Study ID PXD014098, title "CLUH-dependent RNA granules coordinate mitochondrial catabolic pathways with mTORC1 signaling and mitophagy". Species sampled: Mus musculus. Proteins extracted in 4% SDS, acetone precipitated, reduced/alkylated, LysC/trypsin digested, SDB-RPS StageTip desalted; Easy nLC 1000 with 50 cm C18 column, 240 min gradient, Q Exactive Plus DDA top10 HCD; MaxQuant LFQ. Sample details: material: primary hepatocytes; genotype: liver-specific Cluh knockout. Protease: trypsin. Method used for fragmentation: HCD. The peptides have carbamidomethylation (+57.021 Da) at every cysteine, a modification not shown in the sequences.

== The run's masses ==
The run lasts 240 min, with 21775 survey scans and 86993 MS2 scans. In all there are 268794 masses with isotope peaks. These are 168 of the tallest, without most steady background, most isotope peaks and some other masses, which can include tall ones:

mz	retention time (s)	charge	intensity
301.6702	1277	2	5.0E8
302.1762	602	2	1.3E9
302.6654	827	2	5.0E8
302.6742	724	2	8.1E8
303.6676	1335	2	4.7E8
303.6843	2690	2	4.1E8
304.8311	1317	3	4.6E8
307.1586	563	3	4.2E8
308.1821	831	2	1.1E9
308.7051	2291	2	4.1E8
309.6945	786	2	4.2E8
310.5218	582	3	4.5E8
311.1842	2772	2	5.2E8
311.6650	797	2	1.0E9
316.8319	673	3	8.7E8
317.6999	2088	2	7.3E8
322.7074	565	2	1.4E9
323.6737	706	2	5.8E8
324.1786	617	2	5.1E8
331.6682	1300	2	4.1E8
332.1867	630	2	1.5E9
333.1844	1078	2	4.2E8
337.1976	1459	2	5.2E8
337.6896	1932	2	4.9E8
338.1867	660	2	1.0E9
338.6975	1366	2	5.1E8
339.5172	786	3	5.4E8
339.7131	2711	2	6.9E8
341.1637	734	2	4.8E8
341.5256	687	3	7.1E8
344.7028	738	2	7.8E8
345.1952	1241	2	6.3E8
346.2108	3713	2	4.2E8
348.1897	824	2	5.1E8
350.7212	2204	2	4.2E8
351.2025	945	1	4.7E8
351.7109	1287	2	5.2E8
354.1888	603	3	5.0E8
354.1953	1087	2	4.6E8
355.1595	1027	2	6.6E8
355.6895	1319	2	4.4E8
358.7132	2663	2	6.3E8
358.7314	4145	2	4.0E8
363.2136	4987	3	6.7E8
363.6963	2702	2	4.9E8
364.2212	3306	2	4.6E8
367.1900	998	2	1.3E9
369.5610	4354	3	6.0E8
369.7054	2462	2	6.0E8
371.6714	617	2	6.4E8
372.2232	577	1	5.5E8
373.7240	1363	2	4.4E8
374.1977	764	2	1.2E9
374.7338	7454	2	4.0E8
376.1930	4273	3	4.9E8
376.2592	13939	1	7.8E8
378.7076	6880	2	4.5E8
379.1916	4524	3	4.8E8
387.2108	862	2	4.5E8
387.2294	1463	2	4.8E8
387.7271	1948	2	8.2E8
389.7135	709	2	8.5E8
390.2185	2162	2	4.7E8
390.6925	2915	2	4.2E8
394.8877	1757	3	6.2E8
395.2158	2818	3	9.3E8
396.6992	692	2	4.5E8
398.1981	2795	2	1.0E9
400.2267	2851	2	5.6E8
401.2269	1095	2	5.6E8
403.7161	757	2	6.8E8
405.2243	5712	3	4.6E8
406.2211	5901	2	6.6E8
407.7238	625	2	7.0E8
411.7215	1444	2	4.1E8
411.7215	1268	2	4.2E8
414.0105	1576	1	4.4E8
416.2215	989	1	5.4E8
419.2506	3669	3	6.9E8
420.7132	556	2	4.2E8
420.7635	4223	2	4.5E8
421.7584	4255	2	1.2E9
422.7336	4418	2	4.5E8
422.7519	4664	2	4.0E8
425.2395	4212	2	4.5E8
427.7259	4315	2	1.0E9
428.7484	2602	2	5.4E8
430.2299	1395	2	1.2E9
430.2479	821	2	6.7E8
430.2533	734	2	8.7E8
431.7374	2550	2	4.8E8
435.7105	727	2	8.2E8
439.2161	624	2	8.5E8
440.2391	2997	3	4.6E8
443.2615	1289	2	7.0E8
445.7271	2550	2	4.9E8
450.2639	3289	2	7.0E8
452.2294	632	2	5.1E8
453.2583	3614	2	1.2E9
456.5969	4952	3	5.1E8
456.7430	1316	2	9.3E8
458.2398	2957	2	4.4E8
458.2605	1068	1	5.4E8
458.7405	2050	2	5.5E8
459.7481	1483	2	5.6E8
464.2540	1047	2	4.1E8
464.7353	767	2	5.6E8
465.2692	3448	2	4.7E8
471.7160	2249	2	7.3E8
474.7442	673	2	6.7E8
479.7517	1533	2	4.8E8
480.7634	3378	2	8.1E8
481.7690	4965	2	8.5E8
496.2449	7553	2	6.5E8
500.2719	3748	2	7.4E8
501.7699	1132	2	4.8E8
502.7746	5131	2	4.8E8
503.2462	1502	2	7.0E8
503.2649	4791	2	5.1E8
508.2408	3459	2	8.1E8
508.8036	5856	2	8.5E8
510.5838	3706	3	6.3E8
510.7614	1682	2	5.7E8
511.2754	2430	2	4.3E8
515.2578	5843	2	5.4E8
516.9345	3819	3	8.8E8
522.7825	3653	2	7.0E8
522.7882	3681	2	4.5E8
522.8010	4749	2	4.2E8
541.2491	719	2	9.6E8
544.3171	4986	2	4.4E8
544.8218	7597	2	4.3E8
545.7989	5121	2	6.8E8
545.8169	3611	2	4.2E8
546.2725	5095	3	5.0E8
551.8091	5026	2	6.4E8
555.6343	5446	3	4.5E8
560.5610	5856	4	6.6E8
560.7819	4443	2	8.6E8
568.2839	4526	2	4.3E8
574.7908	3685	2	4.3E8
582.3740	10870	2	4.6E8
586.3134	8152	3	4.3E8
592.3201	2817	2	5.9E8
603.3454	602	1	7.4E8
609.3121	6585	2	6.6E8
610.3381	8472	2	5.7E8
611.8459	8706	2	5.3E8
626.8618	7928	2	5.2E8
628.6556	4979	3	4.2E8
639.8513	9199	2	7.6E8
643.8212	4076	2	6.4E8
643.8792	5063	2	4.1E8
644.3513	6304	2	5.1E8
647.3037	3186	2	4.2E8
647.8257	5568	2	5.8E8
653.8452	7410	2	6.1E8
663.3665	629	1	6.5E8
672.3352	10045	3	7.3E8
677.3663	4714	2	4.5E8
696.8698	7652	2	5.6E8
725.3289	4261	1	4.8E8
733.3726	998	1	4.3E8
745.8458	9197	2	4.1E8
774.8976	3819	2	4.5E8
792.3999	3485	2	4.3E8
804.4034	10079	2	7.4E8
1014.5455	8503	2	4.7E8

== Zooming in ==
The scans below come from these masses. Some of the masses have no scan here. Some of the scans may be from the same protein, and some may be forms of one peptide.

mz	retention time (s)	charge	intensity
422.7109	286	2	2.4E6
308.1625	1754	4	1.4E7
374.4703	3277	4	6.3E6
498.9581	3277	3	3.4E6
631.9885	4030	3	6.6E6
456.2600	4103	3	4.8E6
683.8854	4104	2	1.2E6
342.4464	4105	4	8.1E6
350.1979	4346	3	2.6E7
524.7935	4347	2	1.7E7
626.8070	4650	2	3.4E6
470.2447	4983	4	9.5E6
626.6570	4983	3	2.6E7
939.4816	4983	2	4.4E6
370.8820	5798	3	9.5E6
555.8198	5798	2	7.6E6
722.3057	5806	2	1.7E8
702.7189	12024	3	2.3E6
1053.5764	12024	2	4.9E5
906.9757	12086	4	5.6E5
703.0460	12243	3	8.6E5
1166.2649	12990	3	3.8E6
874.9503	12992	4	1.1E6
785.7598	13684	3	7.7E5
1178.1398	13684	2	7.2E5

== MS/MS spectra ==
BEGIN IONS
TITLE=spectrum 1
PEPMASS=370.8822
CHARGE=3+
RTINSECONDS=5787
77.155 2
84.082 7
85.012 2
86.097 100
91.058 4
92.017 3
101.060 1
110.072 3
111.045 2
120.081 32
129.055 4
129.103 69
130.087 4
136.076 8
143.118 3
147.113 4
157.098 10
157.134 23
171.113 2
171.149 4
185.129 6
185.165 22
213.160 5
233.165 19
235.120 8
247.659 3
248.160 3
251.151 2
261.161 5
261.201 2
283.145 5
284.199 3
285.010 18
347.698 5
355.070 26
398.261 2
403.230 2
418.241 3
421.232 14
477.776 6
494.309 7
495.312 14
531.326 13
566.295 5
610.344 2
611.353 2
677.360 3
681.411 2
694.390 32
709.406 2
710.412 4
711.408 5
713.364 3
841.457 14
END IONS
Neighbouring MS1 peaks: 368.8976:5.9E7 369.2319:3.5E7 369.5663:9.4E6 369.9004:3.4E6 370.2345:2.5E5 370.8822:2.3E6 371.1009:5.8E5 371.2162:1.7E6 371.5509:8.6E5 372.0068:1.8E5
ID: GVIFYLRDK [confident, 99%]
Matched peaks:
- 86.097: imm(L/I)
- 129.103: a2
- 694.390: y5
- 120.081: imm(F)
- 185.165: internal VI-CO
- 233.165: internal IF-CO
- 841.457: y6
- 421.232: y6^2
- 531.326: y4
- 157.098: b2
- 136.076: imm(Y)
- 84.082: imm(K-NH3)
- 477.776: y7^2
- 347.698: y5^2
- 213.160: internal VI
- 261.161: internal IF
- 147.113: y1
- 130.087: y1-NH3
- 677.360: y5-NH3
- 418.241: y3

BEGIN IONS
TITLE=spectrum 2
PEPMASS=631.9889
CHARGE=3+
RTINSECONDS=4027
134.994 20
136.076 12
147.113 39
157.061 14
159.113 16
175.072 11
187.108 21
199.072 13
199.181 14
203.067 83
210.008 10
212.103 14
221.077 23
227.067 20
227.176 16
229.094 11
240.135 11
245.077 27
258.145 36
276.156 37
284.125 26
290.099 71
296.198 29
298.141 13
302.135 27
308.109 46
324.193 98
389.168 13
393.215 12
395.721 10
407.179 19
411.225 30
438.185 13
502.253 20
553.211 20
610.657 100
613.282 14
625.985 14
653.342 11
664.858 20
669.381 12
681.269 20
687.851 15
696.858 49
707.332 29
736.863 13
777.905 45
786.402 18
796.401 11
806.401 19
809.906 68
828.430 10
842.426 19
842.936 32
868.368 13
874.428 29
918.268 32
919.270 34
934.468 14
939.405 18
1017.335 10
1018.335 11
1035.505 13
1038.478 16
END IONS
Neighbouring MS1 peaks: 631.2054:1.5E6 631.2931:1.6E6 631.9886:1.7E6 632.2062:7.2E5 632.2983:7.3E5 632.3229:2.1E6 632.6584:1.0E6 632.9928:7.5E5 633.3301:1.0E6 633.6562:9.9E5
ID: RYNERVM[+15.9949]GLGLSPEEK [fairly confident, 90%]
Matched peaks:
- 610.657: parent-CH4SO^3
- 809.906: b14^2
- 696.858: b12^2
- 147.113: y1
- 276.156: y2
- 258.145: y2-H2O
- 874.428: b15^2
- 502.253: y4
- 687.851: b12-H2O^2
- 625.985: parent-H2O^3
- 136.076: imm(Y)
- 653.342: b11^2

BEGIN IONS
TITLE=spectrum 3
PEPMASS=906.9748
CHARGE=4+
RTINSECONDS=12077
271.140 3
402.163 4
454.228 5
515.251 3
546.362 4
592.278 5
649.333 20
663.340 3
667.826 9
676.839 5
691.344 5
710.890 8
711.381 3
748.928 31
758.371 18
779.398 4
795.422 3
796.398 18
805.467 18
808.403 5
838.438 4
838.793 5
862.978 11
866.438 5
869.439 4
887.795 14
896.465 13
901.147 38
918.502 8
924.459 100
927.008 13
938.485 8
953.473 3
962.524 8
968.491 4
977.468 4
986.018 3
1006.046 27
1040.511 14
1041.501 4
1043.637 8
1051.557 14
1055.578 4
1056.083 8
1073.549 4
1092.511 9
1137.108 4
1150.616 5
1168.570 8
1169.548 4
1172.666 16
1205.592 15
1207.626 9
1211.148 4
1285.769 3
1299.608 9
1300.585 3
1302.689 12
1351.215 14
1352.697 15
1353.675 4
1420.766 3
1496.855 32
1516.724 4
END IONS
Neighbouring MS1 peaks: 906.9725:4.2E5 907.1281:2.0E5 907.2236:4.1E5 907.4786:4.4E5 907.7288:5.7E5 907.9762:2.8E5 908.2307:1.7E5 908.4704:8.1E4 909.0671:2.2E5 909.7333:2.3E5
ID: ERSIYFQPPSFYVSAQDLPNIENGGVAVLTGKK [confident, 99%]
Matched peaks:
- 924.459: b7
- 901.147: y26^3
- 1496.855: y15
- 748.928: y15^2
- 1006.046: y20^2
- 649.333: b5
- 796.398: b6
- 805.467: y16^2
- 758.371: b12^2
- 1172.666: y12
- 1205.592: b10
- 1351.215: y26^2
- 927.008: y18^2
- 896.465: a7
- 1302.689: y25^2
- 862.978: y17^2
- 667.826: b11-H2O^2
- 1056.083: y21^2 M+1
- 918.502: y18-NH3^2
- 1043.637: y11
- 962.524: y19^2
- 592.278: internal PPSFY
- 691.344: internal PPSFYV
- 454.228: internal QDLP
- 676.839: b11^2
- 1055.578: y21^2
- 402.163: internal SAQD
- 546.362: y5
- 1137.108: y22^2
- 1285.769: y13

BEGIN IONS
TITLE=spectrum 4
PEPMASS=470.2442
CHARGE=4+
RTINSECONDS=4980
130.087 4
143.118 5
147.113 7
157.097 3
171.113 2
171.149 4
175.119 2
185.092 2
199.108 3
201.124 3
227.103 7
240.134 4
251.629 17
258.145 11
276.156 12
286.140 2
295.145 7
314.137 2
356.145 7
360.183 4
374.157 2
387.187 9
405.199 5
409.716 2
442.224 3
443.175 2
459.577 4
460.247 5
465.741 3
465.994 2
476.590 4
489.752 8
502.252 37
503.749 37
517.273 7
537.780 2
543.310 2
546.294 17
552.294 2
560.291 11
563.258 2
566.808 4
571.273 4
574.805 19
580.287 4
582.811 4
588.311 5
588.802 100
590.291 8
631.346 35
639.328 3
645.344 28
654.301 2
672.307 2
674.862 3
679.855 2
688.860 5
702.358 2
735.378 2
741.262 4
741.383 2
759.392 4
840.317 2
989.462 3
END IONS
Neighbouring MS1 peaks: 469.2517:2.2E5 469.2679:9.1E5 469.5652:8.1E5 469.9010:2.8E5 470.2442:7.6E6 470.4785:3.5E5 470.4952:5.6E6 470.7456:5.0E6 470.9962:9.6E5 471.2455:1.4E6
Against scan 2, this peptide measures about 16.00 Da lighter. The peaks in common include that scan's y1, y2 and y4. Shifted by that mass, divided by the ion's charge: that scan's b11^2 to 645.344, b12^2 to 688.860.
ID: RYNERVMGLGLSPEEK [confident, 99%]
Matched peaks:
- 588.802: b10^2
- 503.749: b8^2
- 502.252: y4
- 645.344: b11^2
- 251.629: y4^2
- 276.156: y2
- 258.145: y2-H2O
- 560.291: b9^2
- 387.187: y3-H2O
- 147.113: y1
- 295.145: y5^2
- 227.103: internal PE
- 356.145: internal PEE
- 688.860: b12^2
- 143.118: internal GL-CO
- 405.199: y3
- 130.087: y1-NH3
- 759.392: y7
- 360.183: b5^2
- 571.273: y5-H2O
- 459.577: b12^3
- 580.287: b10-NH3^2
- 199.108: internal PE-CO
- 465.741: parent-H2O^4
- 201.124: internal LS
- 157.097: internal SP-CO
- 989.462: b8-NH3
- 443.175: internal SPEE
- 465.994: parent-H2O^4 M+1
- 171.113: internal GL
- 286.140: y5-H2O^2
- 314.137: internal SPE
- 185.092: internal SP
- 679.855: b12-H2O^2
- 563.258: b4
- 409.716: b6^2
- 741.383: y7-H2O

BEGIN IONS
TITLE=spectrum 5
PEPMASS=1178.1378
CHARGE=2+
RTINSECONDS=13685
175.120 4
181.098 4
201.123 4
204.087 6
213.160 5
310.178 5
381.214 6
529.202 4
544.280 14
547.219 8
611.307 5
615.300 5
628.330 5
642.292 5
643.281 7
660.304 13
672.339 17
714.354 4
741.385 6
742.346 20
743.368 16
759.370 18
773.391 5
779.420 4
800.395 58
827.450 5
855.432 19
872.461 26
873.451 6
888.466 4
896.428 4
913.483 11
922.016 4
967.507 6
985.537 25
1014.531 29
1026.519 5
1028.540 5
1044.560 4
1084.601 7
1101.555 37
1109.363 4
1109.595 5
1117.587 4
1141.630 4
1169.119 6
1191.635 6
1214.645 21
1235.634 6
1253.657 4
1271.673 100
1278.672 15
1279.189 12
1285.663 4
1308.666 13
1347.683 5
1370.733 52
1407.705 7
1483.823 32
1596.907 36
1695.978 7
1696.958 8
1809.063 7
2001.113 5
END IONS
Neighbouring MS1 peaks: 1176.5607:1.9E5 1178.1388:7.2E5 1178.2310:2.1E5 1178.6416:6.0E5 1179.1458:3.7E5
ID: MDNSVLVLIVGLSTIGAGAYAYK [confident, 99%]
Matched peaks:
- 1271.673: y13
- 800.395: y8
- 1370.733: y14
- 1101.555: y11
- 1596.907: y16
- 1483.823: y15
- 1014.531: y10
- 872.461: b8
- 985.537: b9
- 1214.645: y12
- 742.346: b7-NH3
- 855.432: b8-NH3
- 759.370: b7
- 672.339: y6
- 743.368: y7
- 544.280: y4
- 660.304: b6
- 913.483: y9
- 547.219: b5
- 1084.601: b10
- 1809.063: y18
- 1695.978: y17
- 643.281: b6-NH3
- 381.214: y3
- 1169.119: parent-H2O^2
- 213.160: internal VL
- 310.178: y2
- 642.292: b6-H2O
- 1253.657: y13-H2O
- 1141.630: b11
- 201.123: internal LS
- 529.202: b5-H2O

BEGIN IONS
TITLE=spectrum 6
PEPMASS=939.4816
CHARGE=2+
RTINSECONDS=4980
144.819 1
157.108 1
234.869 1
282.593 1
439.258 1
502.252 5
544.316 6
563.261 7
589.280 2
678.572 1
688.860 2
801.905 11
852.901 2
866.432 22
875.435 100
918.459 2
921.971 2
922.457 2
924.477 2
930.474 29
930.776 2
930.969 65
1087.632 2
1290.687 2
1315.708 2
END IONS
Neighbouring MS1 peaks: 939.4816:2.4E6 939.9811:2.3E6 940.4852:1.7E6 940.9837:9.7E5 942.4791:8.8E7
Same neutral mass as scan 4, in a different charge state and at about the same time. The peaks in common include that scan's b4, b12^2 and y4.
ID: RYNERVMGLGLSPEEK [fairly confident, 90%]
Matched peaks:
- 930.969: parent-NH3^2
- 930.474: parent-H2O^2
- 866.432: b15^2
- 801.905: b14^2
- 563.261: b4
- 502.252: y4
- 1315.708: y12
- 688.860: b12^2
- 589.280: y5

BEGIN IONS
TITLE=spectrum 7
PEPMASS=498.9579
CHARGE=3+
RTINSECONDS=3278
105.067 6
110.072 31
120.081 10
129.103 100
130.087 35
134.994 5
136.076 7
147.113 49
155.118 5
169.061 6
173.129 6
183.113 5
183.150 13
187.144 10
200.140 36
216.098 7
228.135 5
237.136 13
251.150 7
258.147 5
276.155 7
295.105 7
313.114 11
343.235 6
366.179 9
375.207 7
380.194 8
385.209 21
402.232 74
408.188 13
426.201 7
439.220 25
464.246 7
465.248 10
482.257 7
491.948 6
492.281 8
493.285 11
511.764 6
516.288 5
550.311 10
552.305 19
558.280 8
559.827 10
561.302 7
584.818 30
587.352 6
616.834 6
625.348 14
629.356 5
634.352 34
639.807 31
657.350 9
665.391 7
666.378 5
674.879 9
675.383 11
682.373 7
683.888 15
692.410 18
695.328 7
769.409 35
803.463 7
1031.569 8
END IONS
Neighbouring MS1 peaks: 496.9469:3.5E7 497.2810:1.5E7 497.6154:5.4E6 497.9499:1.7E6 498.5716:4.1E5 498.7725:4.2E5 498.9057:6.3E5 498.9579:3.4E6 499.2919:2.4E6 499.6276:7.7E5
ID: KVVHLDVRGNMVK [confident, 99%]
Matched peaks:
- 129.103: y1-H2O
- 402.232: y7^2
- 147.113: y1
- 130.087: y1-NH3
- 634.352: y11^2
- 110.072: imm(H)
- 584.818: y10^2
- 692.410: b6
- 683.888: y12^2
- 625.348: b11^2
- 237.136: internal VH
- 493.285: parent-NH3^3
- 675.383: b6-NH3
- 559.827: b10^2
- 465.248: internal VHLD
- 366.179: internal HLD
- 674.879: b12^2
- 1031.569: y9
- 251.150: internal HL
- 803.463: y7
- 616.834: b11-NH3^2
- 516.288: y9^2
- 155.118: b3-H2O^2

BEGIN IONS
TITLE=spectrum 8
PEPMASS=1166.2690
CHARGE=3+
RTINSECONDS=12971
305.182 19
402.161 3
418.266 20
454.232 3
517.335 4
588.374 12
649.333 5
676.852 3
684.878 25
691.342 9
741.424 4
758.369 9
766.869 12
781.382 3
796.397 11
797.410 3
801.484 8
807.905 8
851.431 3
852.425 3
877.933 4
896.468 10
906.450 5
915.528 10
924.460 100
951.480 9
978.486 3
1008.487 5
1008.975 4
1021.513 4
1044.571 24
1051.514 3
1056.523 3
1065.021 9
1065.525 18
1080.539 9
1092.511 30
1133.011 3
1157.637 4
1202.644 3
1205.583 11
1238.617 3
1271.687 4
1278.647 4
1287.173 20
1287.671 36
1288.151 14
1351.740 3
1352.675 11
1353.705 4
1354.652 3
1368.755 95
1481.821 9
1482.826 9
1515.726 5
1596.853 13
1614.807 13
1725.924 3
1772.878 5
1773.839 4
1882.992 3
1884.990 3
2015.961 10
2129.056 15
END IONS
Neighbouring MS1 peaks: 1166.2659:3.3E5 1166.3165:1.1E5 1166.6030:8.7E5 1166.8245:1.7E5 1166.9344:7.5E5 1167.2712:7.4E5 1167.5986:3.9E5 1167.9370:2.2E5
Relative to scan 3, this peptide measures about 128.08 Da lighter. The peaks in common include that scan's b5, b6, b7, b10 and b12^2. Moved by the same mass, divided by the ion's charge: that scan's y5 to 418.266 (y4 here), y12 to 1044.571 (y11 here), y15 to 1368.755 (y14 here), y15^2 to 684.878 (y14^2 here), y16^2 to 741.424 (y15^2 here).
ID: ERSIYFQPPSFYVSAQDLPNIENGGVAVLTGK [confident, 99%]
Matched peaks:
- 924.460: b7
- 1368.755: y14
- 1287.671: y25^2 M+1
- 684.878: y14^2
- 1044.571: y11
- 418.266: y4
- 1287.173: y25^2
- 305.182: y3
- 1065.525: b18^2 M+1
- 2129.056: b18
- 1614.807: b13
- 1596.853: y16
- 588.374: y6
- 1205.583: b10
- 796.397: b6
- 1352.675: b11
- 2015.961: b17
- 896.468: a7
- 915.528: y10
- 758.369: b12^2
- 691.342: internal PPSFYV
- 1482.826: y15 M+1
- 1065.021: b18^2
- 1481.821: y15
- 807.905: b13^2
- 801.484: y9
- 649.333: b5
- 906.450: b7-H2O
- 1008.487: b17^2
- 1515.726: b12
- 1772.878: b15
- 517.335: y5
- 741.424: y15^2
- 1271.687: y13
- 1021.513: b8
- 877.933: b15-H2O^2
- 1278.647: y25-NH3^2
- 1157.637: y12
- 1351.740: y14-NH3
- 1056.523: b18-NH3^2
- 402.161: internal SAQD
- 1882.992: y19
- 1238.617: y24^2
- 454.232: internal QDLP
- 851.431: b14^2

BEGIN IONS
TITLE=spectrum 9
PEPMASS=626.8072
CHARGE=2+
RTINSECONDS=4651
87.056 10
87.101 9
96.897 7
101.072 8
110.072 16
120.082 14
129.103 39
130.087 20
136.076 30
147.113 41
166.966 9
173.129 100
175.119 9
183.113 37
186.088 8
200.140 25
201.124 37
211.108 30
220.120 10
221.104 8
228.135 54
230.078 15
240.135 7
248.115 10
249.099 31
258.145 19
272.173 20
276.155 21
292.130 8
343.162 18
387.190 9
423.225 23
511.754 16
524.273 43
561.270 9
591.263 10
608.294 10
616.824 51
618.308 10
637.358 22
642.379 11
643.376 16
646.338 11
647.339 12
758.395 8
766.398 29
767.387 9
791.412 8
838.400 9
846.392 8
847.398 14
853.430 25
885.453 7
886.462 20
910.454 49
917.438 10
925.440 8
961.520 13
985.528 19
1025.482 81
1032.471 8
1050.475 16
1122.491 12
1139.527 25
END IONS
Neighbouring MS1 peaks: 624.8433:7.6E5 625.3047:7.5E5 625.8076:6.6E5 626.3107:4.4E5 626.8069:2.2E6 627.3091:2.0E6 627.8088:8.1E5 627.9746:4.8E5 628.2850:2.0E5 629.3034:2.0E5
ID: LNDGSQ[+0.9840]ITFEK [confident, 99%]
Matched peaks:
- 1025.482: y9
- 228.135: b2
- 910.454: y8
- 524.273: y4
- 147.113: y1
- 129.103: y1-H2O
- 211.108: b2-NH3
- 766.398: y6
- 200.140: a2
- 853.430: y7
- 1139.527: y10
- 423.225: y3
- 637.358: y5
- 276.155: y2
- 130.087: y1-NH3
- 258.145: y2-H2O
- 343.162: b3
- 230.078: internal ND
- 120.082: imm(F)
- 1122.491: y10-NH3
- 87.056: imm(N)
- 387.190: internal GSQ[+0.9840]I

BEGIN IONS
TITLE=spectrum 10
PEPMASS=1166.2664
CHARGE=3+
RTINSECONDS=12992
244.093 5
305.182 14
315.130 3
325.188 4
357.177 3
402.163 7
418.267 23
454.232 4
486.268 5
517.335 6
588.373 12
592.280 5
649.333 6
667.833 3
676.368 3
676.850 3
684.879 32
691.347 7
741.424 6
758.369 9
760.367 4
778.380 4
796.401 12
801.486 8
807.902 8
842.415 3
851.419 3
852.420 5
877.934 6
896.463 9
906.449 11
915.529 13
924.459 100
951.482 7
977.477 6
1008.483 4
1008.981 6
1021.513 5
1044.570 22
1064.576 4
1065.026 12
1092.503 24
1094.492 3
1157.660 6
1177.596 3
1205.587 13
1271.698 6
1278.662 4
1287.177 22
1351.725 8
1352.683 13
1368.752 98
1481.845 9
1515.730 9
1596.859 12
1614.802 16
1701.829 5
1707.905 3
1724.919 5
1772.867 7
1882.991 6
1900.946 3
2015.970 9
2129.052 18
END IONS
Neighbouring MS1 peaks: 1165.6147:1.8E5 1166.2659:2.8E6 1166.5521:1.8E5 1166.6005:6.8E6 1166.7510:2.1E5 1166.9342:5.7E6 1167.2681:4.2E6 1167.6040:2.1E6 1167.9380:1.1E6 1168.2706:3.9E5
The same precursor as scan 8 and at about the same time. Shared peaks include that scan's y13, y14, y14^2, y15, y15^2, y16, y19 and y25^2.
ID: ERSIYFQPPSFYVSAQDLPNIENGGVAVLTGK [confident, 99%]
Matched peaks:
- 924.459: b7
- 1368.752: y14
- 684.879: y14^2
- 418.267: y4
- 1287.177: y25^2
- 1044.570: y11
- 2129.052: b18
- 1614.802: b13
- 305.182: y3
- 1205.587: b10
- 915.529: y10
- 588.373: y6
- 1596.859: y16
- 1065.026: b18^2
- 796.401: b6
- 906.449: b7-H2O
- 2015.970: b17
- 1481.845: y15
- 758.369: b12^2
- 896.463: a7
- 1515.730: b12
- 807.902: b13^2
- 801.486: y9
- 1351.725: y14-NH3
- 691.347: internal PPSFYV
- 402.163: internal SAQD
- 1772.867: b15
- 1157.660: y12
- 1008.981: b17^2 M+1
- 517.335: y5
- 1882.991: y19
- 877.934: b15-H2O^2
- 1271.698: y13
- 649.333: b5
- 741.424: y15^2
- 1701.829: b14
- 486.268: b4
- 1724.919: y17
- 592.280: internal PPSFY
- 244.093: internal QD
- 1021.513: b8
- 1278.662: y25-NH3^2
- 325.188: internal LPN
- 1008.483: b17^2
- 454.232: internal QDLP
- 676.368: y14-NH3^2
- 1177.596: a10
- 357.177: internal QDL
- 842.415: b14-H2O^2
- 315.130: internal AQD
- 851.419: b14^2
- 1707.905: y17-NH3
- 667.833: b11-H2O^2

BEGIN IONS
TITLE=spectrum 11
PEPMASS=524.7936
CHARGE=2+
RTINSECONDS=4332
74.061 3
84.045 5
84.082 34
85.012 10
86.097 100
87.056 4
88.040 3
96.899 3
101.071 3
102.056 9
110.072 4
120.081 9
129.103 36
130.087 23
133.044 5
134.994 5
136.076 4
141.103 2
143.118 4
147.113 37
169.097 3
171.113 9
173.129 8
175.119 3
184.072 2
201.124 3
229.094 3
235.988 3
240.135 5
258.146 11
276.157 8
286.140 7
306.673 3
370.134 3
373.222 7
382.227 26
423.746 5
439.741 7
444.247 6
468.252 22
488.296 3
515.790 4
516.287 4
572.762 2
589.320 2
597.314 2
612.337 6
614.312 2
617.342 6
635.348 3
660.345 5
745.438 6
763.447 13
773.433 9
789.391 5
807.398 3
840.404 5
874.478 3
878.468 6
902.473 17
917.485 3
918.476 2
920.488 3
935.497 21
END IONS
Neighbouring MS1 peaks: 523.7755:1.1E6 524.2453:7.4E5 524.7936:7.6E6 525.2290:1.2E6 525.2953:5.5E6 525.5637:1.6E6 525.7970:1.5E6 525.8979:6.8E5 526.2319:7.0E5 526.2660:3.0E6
ID: IGDFRALEK [confident, 99%]
Matched peaks:
- 86.097: imm(L/I)
- 147.113: y1
- 129.103: y1-H2O
- 84.082: imm(K-NH3)
- 382.227: y6^2
- 130.087: y1-NH3
- 468.252: y8^2
- 935.497: y8
- 902.473: b8
- 763.447: y6
- 258.146: a3
- 171.113: b2
- 773.433: b7
- 120.081: imm(F)
- 102.056: imm(E)
- 276.157: y2
- 439.741: y7^2
- 373.222: y6-H2O^2
- 286.140: b3
- 878.468: y7
- 745.438: y6-H2O
- 84.045: imm(E-H2O)
- 660.345: b6
- 143.118: a2
- 516.287: parent-H2O^2 M+1
- 515.790: parent-H2O^2
- 917.485: y8-H2O
- 874.478: a8
- 88.040: imm(D)
- 488.296: internal FRAL
- 918.476: y8-NH3

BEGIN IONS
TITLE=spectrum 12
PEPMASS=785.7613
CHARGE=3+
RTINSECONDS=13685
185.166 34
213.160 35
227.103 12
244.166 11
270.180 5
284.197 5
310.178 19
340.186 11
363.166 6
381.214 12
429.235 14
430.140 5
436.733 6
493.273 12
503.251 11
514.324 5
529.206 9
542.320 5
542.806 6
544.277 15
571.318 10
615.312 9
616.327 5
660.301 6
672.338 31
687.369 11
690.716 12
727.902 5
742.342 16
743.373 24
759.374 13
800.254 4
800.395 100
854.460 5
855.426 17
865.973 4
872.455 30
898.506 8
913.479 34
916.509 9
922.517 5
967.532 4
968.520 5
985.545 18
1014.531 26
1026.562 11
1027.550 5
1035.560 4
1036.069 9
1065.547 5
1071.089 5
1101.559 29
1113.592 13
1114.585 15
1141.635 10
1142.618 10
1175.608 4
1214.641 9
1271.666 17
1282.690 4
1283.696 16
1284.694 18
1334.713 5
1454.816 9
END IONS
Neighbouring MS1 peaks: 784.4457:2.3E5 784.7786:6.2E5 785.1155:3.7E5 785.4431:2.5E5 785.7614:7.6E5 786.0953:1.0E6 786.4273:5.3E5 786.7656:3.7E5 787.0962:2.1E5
Same neutral mass as scan 5, in a different charge state and at about the same time. Recurring here: that scan's y6, y7, y8, y9, y10, y11, y12 and y13.
ID: MDNSVLVLIVGLSTIGAGAYAYK [confident, 99%]
Matched peaks:
- 800.395: y8
- 213.160: internal VL
- 913.479: y9
- 185.166: internal VL-CO
- 672.338: y6
- 872.455: b8
- 1101.559: y11
- 1014.531: y10
- 743.373: y7
- 310.178: y2
- 985.545: b9
- 855.426: b8-NH3
- 1271.666: y13
- 742.342: b7-NH3
- 544.277: y4
- 759.374: b7
- 381.214: y3
- 1141.635: b11
- 529.206: b5-H2O
- 615.312: y5
- 1214.641: y12
- 363.166: internal AGAY
- 660.301: b6
- 968.520: b9-NH3
- 270.180: internal IVG
- 430.140: b4-H2O
- 967.532: b9-H2O

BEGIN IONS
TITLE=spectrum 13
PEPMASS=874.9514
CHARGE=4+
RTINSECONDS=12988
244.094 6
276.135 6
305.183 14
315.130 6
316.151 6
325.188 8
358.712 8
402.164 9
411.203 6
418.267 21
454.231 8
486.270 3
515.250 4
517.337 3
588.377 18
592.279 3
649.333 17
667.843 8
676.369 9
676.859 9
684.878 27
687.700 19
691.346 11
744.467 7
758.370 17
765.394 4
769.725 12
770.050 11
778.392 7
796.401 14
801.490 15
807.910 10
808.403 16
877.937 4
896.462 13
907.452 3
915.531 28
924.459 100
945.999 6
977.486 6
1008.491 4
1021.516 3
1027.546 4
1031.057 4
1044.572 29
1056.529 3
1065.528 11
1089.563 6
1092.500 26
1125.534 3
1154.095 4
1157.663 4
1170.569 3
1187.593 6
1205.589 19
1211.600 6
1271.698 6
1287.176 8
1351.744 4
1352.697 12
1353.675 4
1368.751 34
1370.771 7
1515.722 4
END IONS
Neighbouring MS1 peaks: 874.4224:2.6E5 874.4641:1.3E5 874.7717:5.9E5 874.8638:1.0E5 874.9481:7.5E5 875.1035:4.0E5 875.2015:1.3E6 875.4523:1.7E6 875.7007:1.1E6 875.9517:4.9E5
The same neutral mass as scan 10, at another charge and at about the same time. The peaks in common include that scan's y9, y10, y11, y12, y13, y14, y14^2 and y25^2.
ID: ERSIYFQPPSFYVSAQDLPNIENGGVAVLTGK [confident, 99%]
Matched peaks:
- 924.459: b7
- 1368.751: y14
- 1044.572: y11
- 915.531: y10
- 684.878: y14^2
- 418.267: y4
- 1205.589: b10
- 588.377: y6
- 649.333: b5
- 758.370: b12^2
- 801.490: y9
- 796.401: b6
- 305.183: y3
- 896.462: a7
- 691.346: internal PPSFYV
- 807.910: b13^2
- 402.164: internal SAQD
- 676.369: y14-NH3^2
- 1287.176: y25^2
- 667.843: b11-H2O^2
- 325.188: internal LPN
- 454.231: internal QDLP
- 778.392: b6-H2O
- 744.467: y8
- 1271.698: y13
- 315.130: internal AQD
- 1187.593: b10-H2O
- 244.094: internal QD
- 276.135: internal FQ
- 1515.722: b12
- 1351.744: y14-NH3
- 1027.546: y11-NH3
- 1157.663: y12
- 877.937: b15-H2O^2
- 1008.491: b17^2
- 517.337: y5
- 486.270: b4
- 592.279: internal PPSFY
- 1021.516: b8
- 1170.569: b20^2

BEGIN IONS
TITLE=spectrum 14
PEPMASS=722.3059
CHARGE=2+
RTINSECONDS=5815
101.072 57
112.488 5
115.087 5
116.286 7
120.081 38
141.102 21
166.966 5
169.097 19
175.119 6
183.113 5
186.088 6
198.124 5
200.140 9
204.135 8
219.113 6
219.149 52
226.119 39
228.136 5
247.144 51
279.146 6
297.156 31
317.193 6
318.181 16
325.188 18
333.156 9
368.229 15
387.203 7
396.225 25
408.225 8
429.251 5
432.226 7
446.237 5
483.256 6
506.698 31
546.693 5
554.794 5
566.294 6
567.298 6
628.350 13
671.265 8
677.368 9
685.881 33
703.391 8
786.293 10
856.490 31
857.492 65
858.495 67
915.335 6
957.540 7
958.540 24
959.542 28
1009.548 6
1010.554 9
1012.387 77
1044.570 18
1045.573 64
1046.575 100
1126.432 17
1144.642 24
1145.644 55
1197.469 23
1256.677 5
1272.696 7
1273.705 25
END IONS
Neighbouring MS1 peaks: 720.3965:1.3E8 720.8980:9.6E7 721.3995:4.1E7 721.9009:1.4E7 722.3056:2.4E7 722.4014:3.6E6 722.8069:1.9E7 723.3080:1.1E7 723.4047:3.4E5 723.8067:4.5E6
ID: no peptide assigned

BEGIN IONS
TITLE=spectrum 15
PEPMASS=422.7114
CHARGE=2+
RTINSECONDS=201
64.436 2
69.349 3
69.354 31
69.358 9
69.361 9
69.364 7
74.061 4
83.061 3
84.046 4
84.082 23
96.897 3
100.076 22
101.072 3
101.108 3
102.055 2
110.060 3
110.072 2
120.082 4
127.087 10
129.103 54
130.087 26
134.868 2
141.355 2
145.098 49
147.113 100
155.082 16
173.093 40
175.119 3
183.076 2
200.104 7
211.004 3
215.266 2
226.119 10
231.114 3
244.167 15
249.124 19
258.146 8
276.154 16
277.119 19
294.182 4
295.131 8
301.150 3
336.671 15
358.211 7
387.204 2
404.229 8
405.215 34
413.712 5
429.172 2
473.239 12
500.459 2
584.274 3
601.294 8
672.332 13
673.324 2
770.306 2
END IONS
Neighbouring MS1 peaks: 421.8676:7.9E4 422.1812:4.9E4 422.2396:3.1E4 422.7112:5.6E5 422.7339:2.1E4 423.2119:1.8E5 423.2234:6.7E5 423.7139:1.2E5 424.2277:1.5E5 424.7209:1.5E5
ID: ATAQDNPK [confident, 99%]
Matched peaks:
- 147.113: y1
- 129.103: y1-H2O
- 145.098: a2
- 173.093: b2
- 130.087: y1-NH3
- 84.082: imm(K-NH3)
- 155.082: b2-H2O
- 244.167: y2
- 336.671: y6^2
- 672.332: y6
- 473.239: y4
- 226.119: b3-H2O
- 601.294: y5
- 200.104: internal AQ
- 358.211: y3
- 413.712: parent-H2O^2
- 74.061: imm(T)
- 84.046: imm(Q-NH3)
- 101.072: imm(Q)
- 101.108: imm(K)
- 584.274: y5-NH3
- 301.150: y5^2
- 429.172: internal AQDN

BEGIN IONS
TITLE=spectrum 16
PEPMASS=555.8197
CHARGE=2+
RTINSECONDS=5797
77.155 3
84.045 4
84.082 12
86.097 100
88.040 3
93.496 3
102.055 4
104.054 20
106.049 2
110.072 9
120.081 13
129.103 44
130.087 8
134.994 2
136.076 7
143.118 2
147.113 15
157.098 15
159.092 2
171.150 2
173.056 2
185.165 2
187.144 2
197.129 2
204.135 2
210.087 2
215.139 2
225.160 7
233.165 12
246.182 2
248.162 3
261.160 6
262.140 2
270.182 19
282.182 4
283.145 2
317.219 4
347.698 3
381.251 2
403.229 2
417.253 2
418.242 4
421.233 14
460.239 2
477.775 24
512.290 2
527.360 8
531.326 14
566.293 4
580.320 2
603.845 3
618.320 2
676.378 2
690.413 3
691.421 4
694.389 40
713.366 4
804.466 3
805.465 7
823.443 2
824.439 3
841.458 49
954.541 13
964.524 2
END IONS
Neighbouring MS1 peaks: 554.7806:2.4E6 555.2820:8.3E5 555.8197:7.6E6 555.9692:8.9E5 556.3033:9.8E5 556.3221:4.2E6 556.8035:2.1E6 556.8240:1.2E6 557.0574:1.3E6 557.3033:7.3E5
The same neutral mass as scan 1, at another charge and at about the same time. The peaks in common include that scan's y1, y3, y4, y5, y5^2, y6, y6^2 and y7^2.
ID: GVIFYLRDK [confident, 99%]
Matched peaks:
- 86.097: imm(L/I)
- 841.458: y6
- 129.103: a2
- 694.389: y5
- 477.775: y7^2
- 270.182: b3
- 147.113: y1
- 157.098: b2
- 421.233: y6^2
- 531.326: y4
- 120.081: imm(F)
- 954.541: y7
- 84.082: imm(K-NH3)
- 233.165: internal IF-CO
- 130.087: y1-NH3
- 136.076: imm(Y)
- 261.160: internal IF
- 418.242: y3
- 347.698: y5^2
- 88.040: imm(D)
- 824.439: y6-NH3
- 964.524: b8
- 417.253: b4
- 262.140: y2
- 676.378: y5-H2O
- 823.443: y6-H2O

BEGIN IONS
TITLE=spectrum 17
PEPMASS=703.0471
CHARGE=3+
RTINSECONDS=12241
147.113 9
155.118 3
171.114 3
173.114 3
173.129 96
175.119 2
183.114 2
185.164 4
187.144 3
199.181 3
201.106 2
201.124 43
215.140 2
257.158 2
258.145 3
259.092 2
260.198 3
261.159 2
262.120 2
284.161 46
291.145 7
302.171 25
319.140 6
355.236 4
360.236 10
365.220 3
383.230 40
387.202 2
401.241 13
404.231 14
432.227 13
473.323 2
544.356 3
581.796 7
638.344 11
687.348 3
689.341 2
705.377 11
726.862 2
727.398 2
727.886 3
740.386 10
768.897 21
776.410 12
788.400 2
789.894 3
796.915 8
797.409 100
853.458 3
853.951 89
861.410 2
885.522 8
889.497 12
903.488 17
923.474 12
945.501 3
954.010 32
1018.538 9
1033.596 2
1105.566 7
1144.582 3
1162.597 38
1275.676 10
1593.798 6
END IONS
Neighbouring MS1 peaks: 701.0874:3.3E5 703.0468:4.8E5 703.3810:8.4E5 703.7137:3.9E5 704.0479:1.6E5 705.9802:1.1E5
ID: not identified

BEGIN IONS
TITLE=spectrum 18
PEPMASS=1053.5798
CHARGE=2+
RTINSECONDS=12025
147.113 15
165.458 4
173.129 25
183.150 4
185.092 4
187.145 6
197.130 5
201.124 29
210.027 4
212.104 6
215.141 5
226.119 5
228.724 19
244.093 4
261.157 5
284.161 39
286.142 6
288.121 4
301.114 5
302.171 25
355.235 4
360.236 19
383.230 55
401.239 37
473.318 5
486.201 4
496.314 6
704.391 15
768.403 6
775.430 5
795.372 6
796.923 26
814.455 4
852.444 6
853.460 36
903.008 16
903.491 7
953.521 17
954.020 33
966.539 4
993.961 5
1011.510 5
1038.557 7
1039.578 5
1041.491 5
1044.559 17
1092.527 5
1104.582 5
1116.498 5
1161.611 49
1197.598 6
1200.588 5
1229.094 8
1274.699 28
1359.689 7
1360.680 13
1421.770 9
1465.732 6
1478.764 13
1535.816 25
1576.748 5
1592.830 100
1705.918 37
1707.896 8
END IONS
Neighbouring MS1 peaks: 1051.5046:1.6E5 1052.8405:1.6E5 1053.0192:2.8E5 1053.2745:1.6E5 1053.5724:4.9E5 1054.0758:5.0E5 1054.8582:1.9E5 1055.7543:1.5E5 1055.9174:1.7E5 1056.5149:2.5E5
ID: SITVIGGGFLGSELACALGRK [fairly confident, 90%]
Matched peaks:
- 1592.830: y16
- 383.230: b4-H2O
- 1161.611: y11
- 284.161: b3-H2O
- 1705.918: y17
- 401.239: b4
- 853.460: y17^2
- 954.020: y19^2 M+1
- 201.124: b2
- 1274.699: y12
- 796.923: y16^2
- 173.129: a2
- 1535.816: y15
- 302.171: b3
- 360.236: y3
- 953.521: y19^2
- 1044.559: parent-H2O^2
- 903.008: y18^2
- 704.391: y6
- 147.113: y1
- 1478.764: y14
- 1421.770: y13
- 187.145: internal IT-CO
- 496.314: b5-H2O
- 768.403: y15^2
- 215.141: internal IT
- 197.130: internal IT-H2O
- 775.430: y7
- 473.318: y4
- 1104.582: y10
- 814.455: b9-H2O

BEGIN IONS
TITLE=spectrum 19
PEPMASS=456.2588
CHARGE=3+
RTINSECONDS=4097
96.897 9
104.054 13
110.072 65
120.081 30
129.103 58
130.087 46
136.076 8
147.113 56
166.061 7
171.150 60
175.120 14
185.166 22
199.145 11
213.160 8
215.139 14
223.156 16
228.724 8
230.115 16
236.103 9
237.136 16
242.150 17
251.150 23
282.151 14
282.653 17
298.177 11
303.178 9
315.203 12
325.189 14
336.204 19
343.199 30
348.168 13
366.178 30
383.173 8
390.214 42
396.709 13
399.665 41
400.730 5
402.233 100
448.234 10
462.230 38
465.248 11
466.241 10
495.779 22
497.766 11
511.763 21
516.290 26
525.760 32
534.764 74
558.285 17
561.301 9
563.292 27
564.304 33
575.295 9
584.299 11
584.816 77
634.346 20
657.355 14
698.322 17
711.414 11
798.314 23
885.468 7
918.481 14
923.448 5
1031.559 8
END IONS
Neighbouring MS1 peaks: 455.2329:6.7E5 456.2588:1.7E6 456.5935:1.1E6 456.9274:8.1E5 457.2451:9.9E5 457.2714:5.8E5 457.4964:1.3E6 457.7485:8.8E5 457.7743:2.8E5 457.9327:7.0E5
Compared with scan 7, this peptide measures about 128.10 Da lighter. Shared peaks include that scan's y1, y7^2, y9, y9^2, y10^2 and y11^2. Shifted by that mass, divided by the ion's charge: scan 7's b10^2 to 495.779 (b9^2 here), b11^2 to 561.301 (b10^2 here).
ID: VVHLDVRGNMVK [confident, 99%]
Matched peaks:
- 402.233: y7^2
- 584.816: y10^2
- 110.072: imm(H)
- 171.150: a2
- 129.103: y1-H2O
- 147.113: y1
- 130.087: y1-NH3
- 390.214: y10^3
- 366.178: internal HLD
- 516.290: y9^2
- 495.779: b9^2
- 634.346: y11^2
- 336.204: b3
- 918.481: y8
- 104.054: imm(M)
- 199.145: b2
- 465.248: internal VHLD
- 561.301: b10^2
- 1031.559: y9

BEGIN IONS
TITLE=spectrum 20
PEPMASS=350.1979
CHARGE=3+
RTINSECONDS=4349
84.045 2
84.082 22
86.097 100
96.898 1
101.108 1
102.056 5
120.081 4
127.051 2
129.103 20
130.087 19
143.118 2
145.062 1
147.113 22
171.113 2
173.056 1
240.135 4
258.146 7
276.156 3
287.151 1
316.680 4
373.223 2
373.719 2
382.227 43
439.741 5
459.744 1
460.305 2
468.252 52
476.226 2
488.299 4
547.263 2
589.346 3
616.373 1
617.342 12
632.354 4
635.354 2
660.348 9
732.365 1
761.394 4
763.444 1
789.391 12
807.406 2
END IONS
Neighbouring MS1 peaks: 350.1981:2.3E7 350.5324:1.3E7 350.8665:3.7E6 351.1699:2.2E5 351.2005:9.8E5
Same neutral mass as scan 11, in a different charge state and at about the same time. Recurring here: that scan's b2, b6, y1, y2, y6, y6^2, y7^2 and y8^2.
ID: IGDFRALEK [confident, 99%]
Matched peaks:
- 86.097: imm(L/I)
- 468.252: y8^2
- 382.227: y6^2
- 147.113: y1
- 84.082: imm(K-NH3)
- 129.103: y1-H2O
- 130.087: y1-NH3
- 660.348: b6
- 258.146: a3
- 102.056: imm(E)
- 439.741: y7^2
- 120.081: imm(F)
- 488.299: internal FRAL
- 632.354: a6
- 276.156: y2
- 476.226: internal GDFR
- 84.045: imm(E-H2O)
- 373.223: y6-H2O^2
- 171.113: b2
- 143.118: a2
- 763.444: y6
- 145.062: internal GD-CO
- 101.108: imm(K)
- 173.056: internal GD
- 616.373: y5

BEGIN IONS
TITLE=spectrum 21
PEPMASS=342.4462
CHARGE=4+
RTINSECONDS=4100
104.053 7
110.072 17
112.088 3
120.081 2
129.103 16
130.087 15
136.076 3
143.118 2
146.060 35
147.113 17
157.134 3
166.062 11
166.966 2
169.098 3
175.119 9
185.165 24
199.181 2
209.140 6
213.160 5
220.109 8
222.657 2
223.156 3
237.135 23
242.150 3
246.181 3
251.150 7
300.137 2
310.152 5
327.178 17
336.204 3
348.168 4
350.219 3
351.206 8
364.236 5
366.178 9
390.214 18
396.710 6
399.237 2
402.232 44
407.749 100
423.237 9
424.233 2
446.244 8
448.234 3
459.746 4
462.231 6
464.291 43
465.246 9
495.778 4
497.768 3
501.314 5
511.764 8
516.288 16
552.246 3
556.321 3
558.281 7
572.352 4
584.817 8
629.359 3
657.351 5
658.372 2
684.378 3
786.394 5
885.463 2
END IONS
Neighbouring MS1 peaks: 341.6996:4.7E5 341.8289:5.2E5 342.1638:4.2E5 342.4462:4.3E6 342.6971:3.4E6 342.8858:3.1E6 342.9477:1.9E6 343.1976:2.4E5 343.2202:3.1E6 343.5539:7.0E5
The same neutral mass as scan 19, at another charge and at about the same time. Shared peaks include that scan's b3, b9^2, y1, y7^2, y9^2, y10^2 and y10^3.
ID: VVHLDVRGNMVK [confident, 99%]
Matched peaks:
- 402.232: y7^2
- 390.214: y10^3
- 147.113: y1
- 110.072: imm(H)
- 129.103: y1-H2O
- 516.288: y9^2
- 130.087: y1-NH3
- 423.237: y11^3
- 366.178: internal HLD
- 465.246: internal VHLD
- 584.817: y10^2
- 104.053: imm(M)
- 459.746: y8^2
- 495.778: b9^2
- 336.204: b3
- 112.088: imm(R-NH3)
- 350.219: internal VHL
- 246.181: y2

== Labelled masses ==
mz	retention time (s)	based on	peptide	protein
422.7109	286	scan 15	ATAQDNPK	Aifm1
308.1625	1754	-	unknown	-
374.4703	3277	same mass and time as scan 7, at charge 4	KVVHLDVRGNMVK	Aifm1
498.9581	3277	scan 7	KVVHLDVRGNMVK	Aifm1
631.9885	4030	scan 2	RYNERVM[+15.9949]GLGLSPEEK	Aifm1
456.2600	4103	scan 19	VVHLDVRGNMVK	Aifm1
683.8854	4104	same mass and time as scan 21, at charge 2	VVHLDVRGNMVK	Aifm1
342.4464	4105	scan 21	VVHLDVRGNMVK	Aifm1
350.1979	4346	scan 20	IGDFRALEK	Aifm1
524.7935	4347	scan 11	IGDFRALEK	Aifm1
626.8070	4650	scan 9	LNDGSQ[+0.9840]ITFEK	Aifm1
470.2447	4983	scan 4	RYNERVMGLGLSPEEK	Aifm1
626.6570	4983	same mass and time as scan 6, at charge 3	RYNERVMGLGLSPEEK	Aifm1
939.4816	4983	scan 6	RYNERVMGLGLSPEEK	Aifm1
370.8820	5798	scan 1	GVIFYLRDK	Aifm1
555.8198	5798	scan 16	GVIFYLRDK	Aifm1
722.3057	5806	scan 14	unknown	-
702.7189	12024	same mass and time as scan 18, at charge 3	SITVIGGGFLGSELACALGRK	Aifm1
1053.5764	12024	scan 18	SITVIGGGFLGSELACALGRK	Aifm1
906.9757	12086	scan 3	ERSIYFQPPSFYVSAQDLPNIENGGVAVLTGKK	Aifm1
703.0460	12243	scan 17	unknown	-
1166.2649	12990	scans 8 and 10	ERSIYFQPPSFYVSAQDLPNIENGGVAVLTGK	Aifm1
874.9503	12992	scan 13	ERSIYFQPPSFYVSAQDLPNIENGGVAVLTGK	Aifm1
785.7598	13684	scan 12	MDNSVLVLIVGLSTIGAGAYAYK	Aifm1
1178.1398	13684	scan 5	MDNSVLVLIVGLSTIGAGAYAYK	Aifm1

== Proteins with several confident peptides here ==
- Scans 1, 2, 3, 4, 5, 6, 7, 8, 9, 10, 11, 12, 13, 15, 16, 18, 19, 20 and 21: 11 peptides of Apoptosis-inducing factor 1, mitochondrial (Aifm1, Q9Z0X1). These scans cover residues 63-85, 93-108, 199-254, 286-294, 301-321, 510-517 and 562-570 of its 612 residues.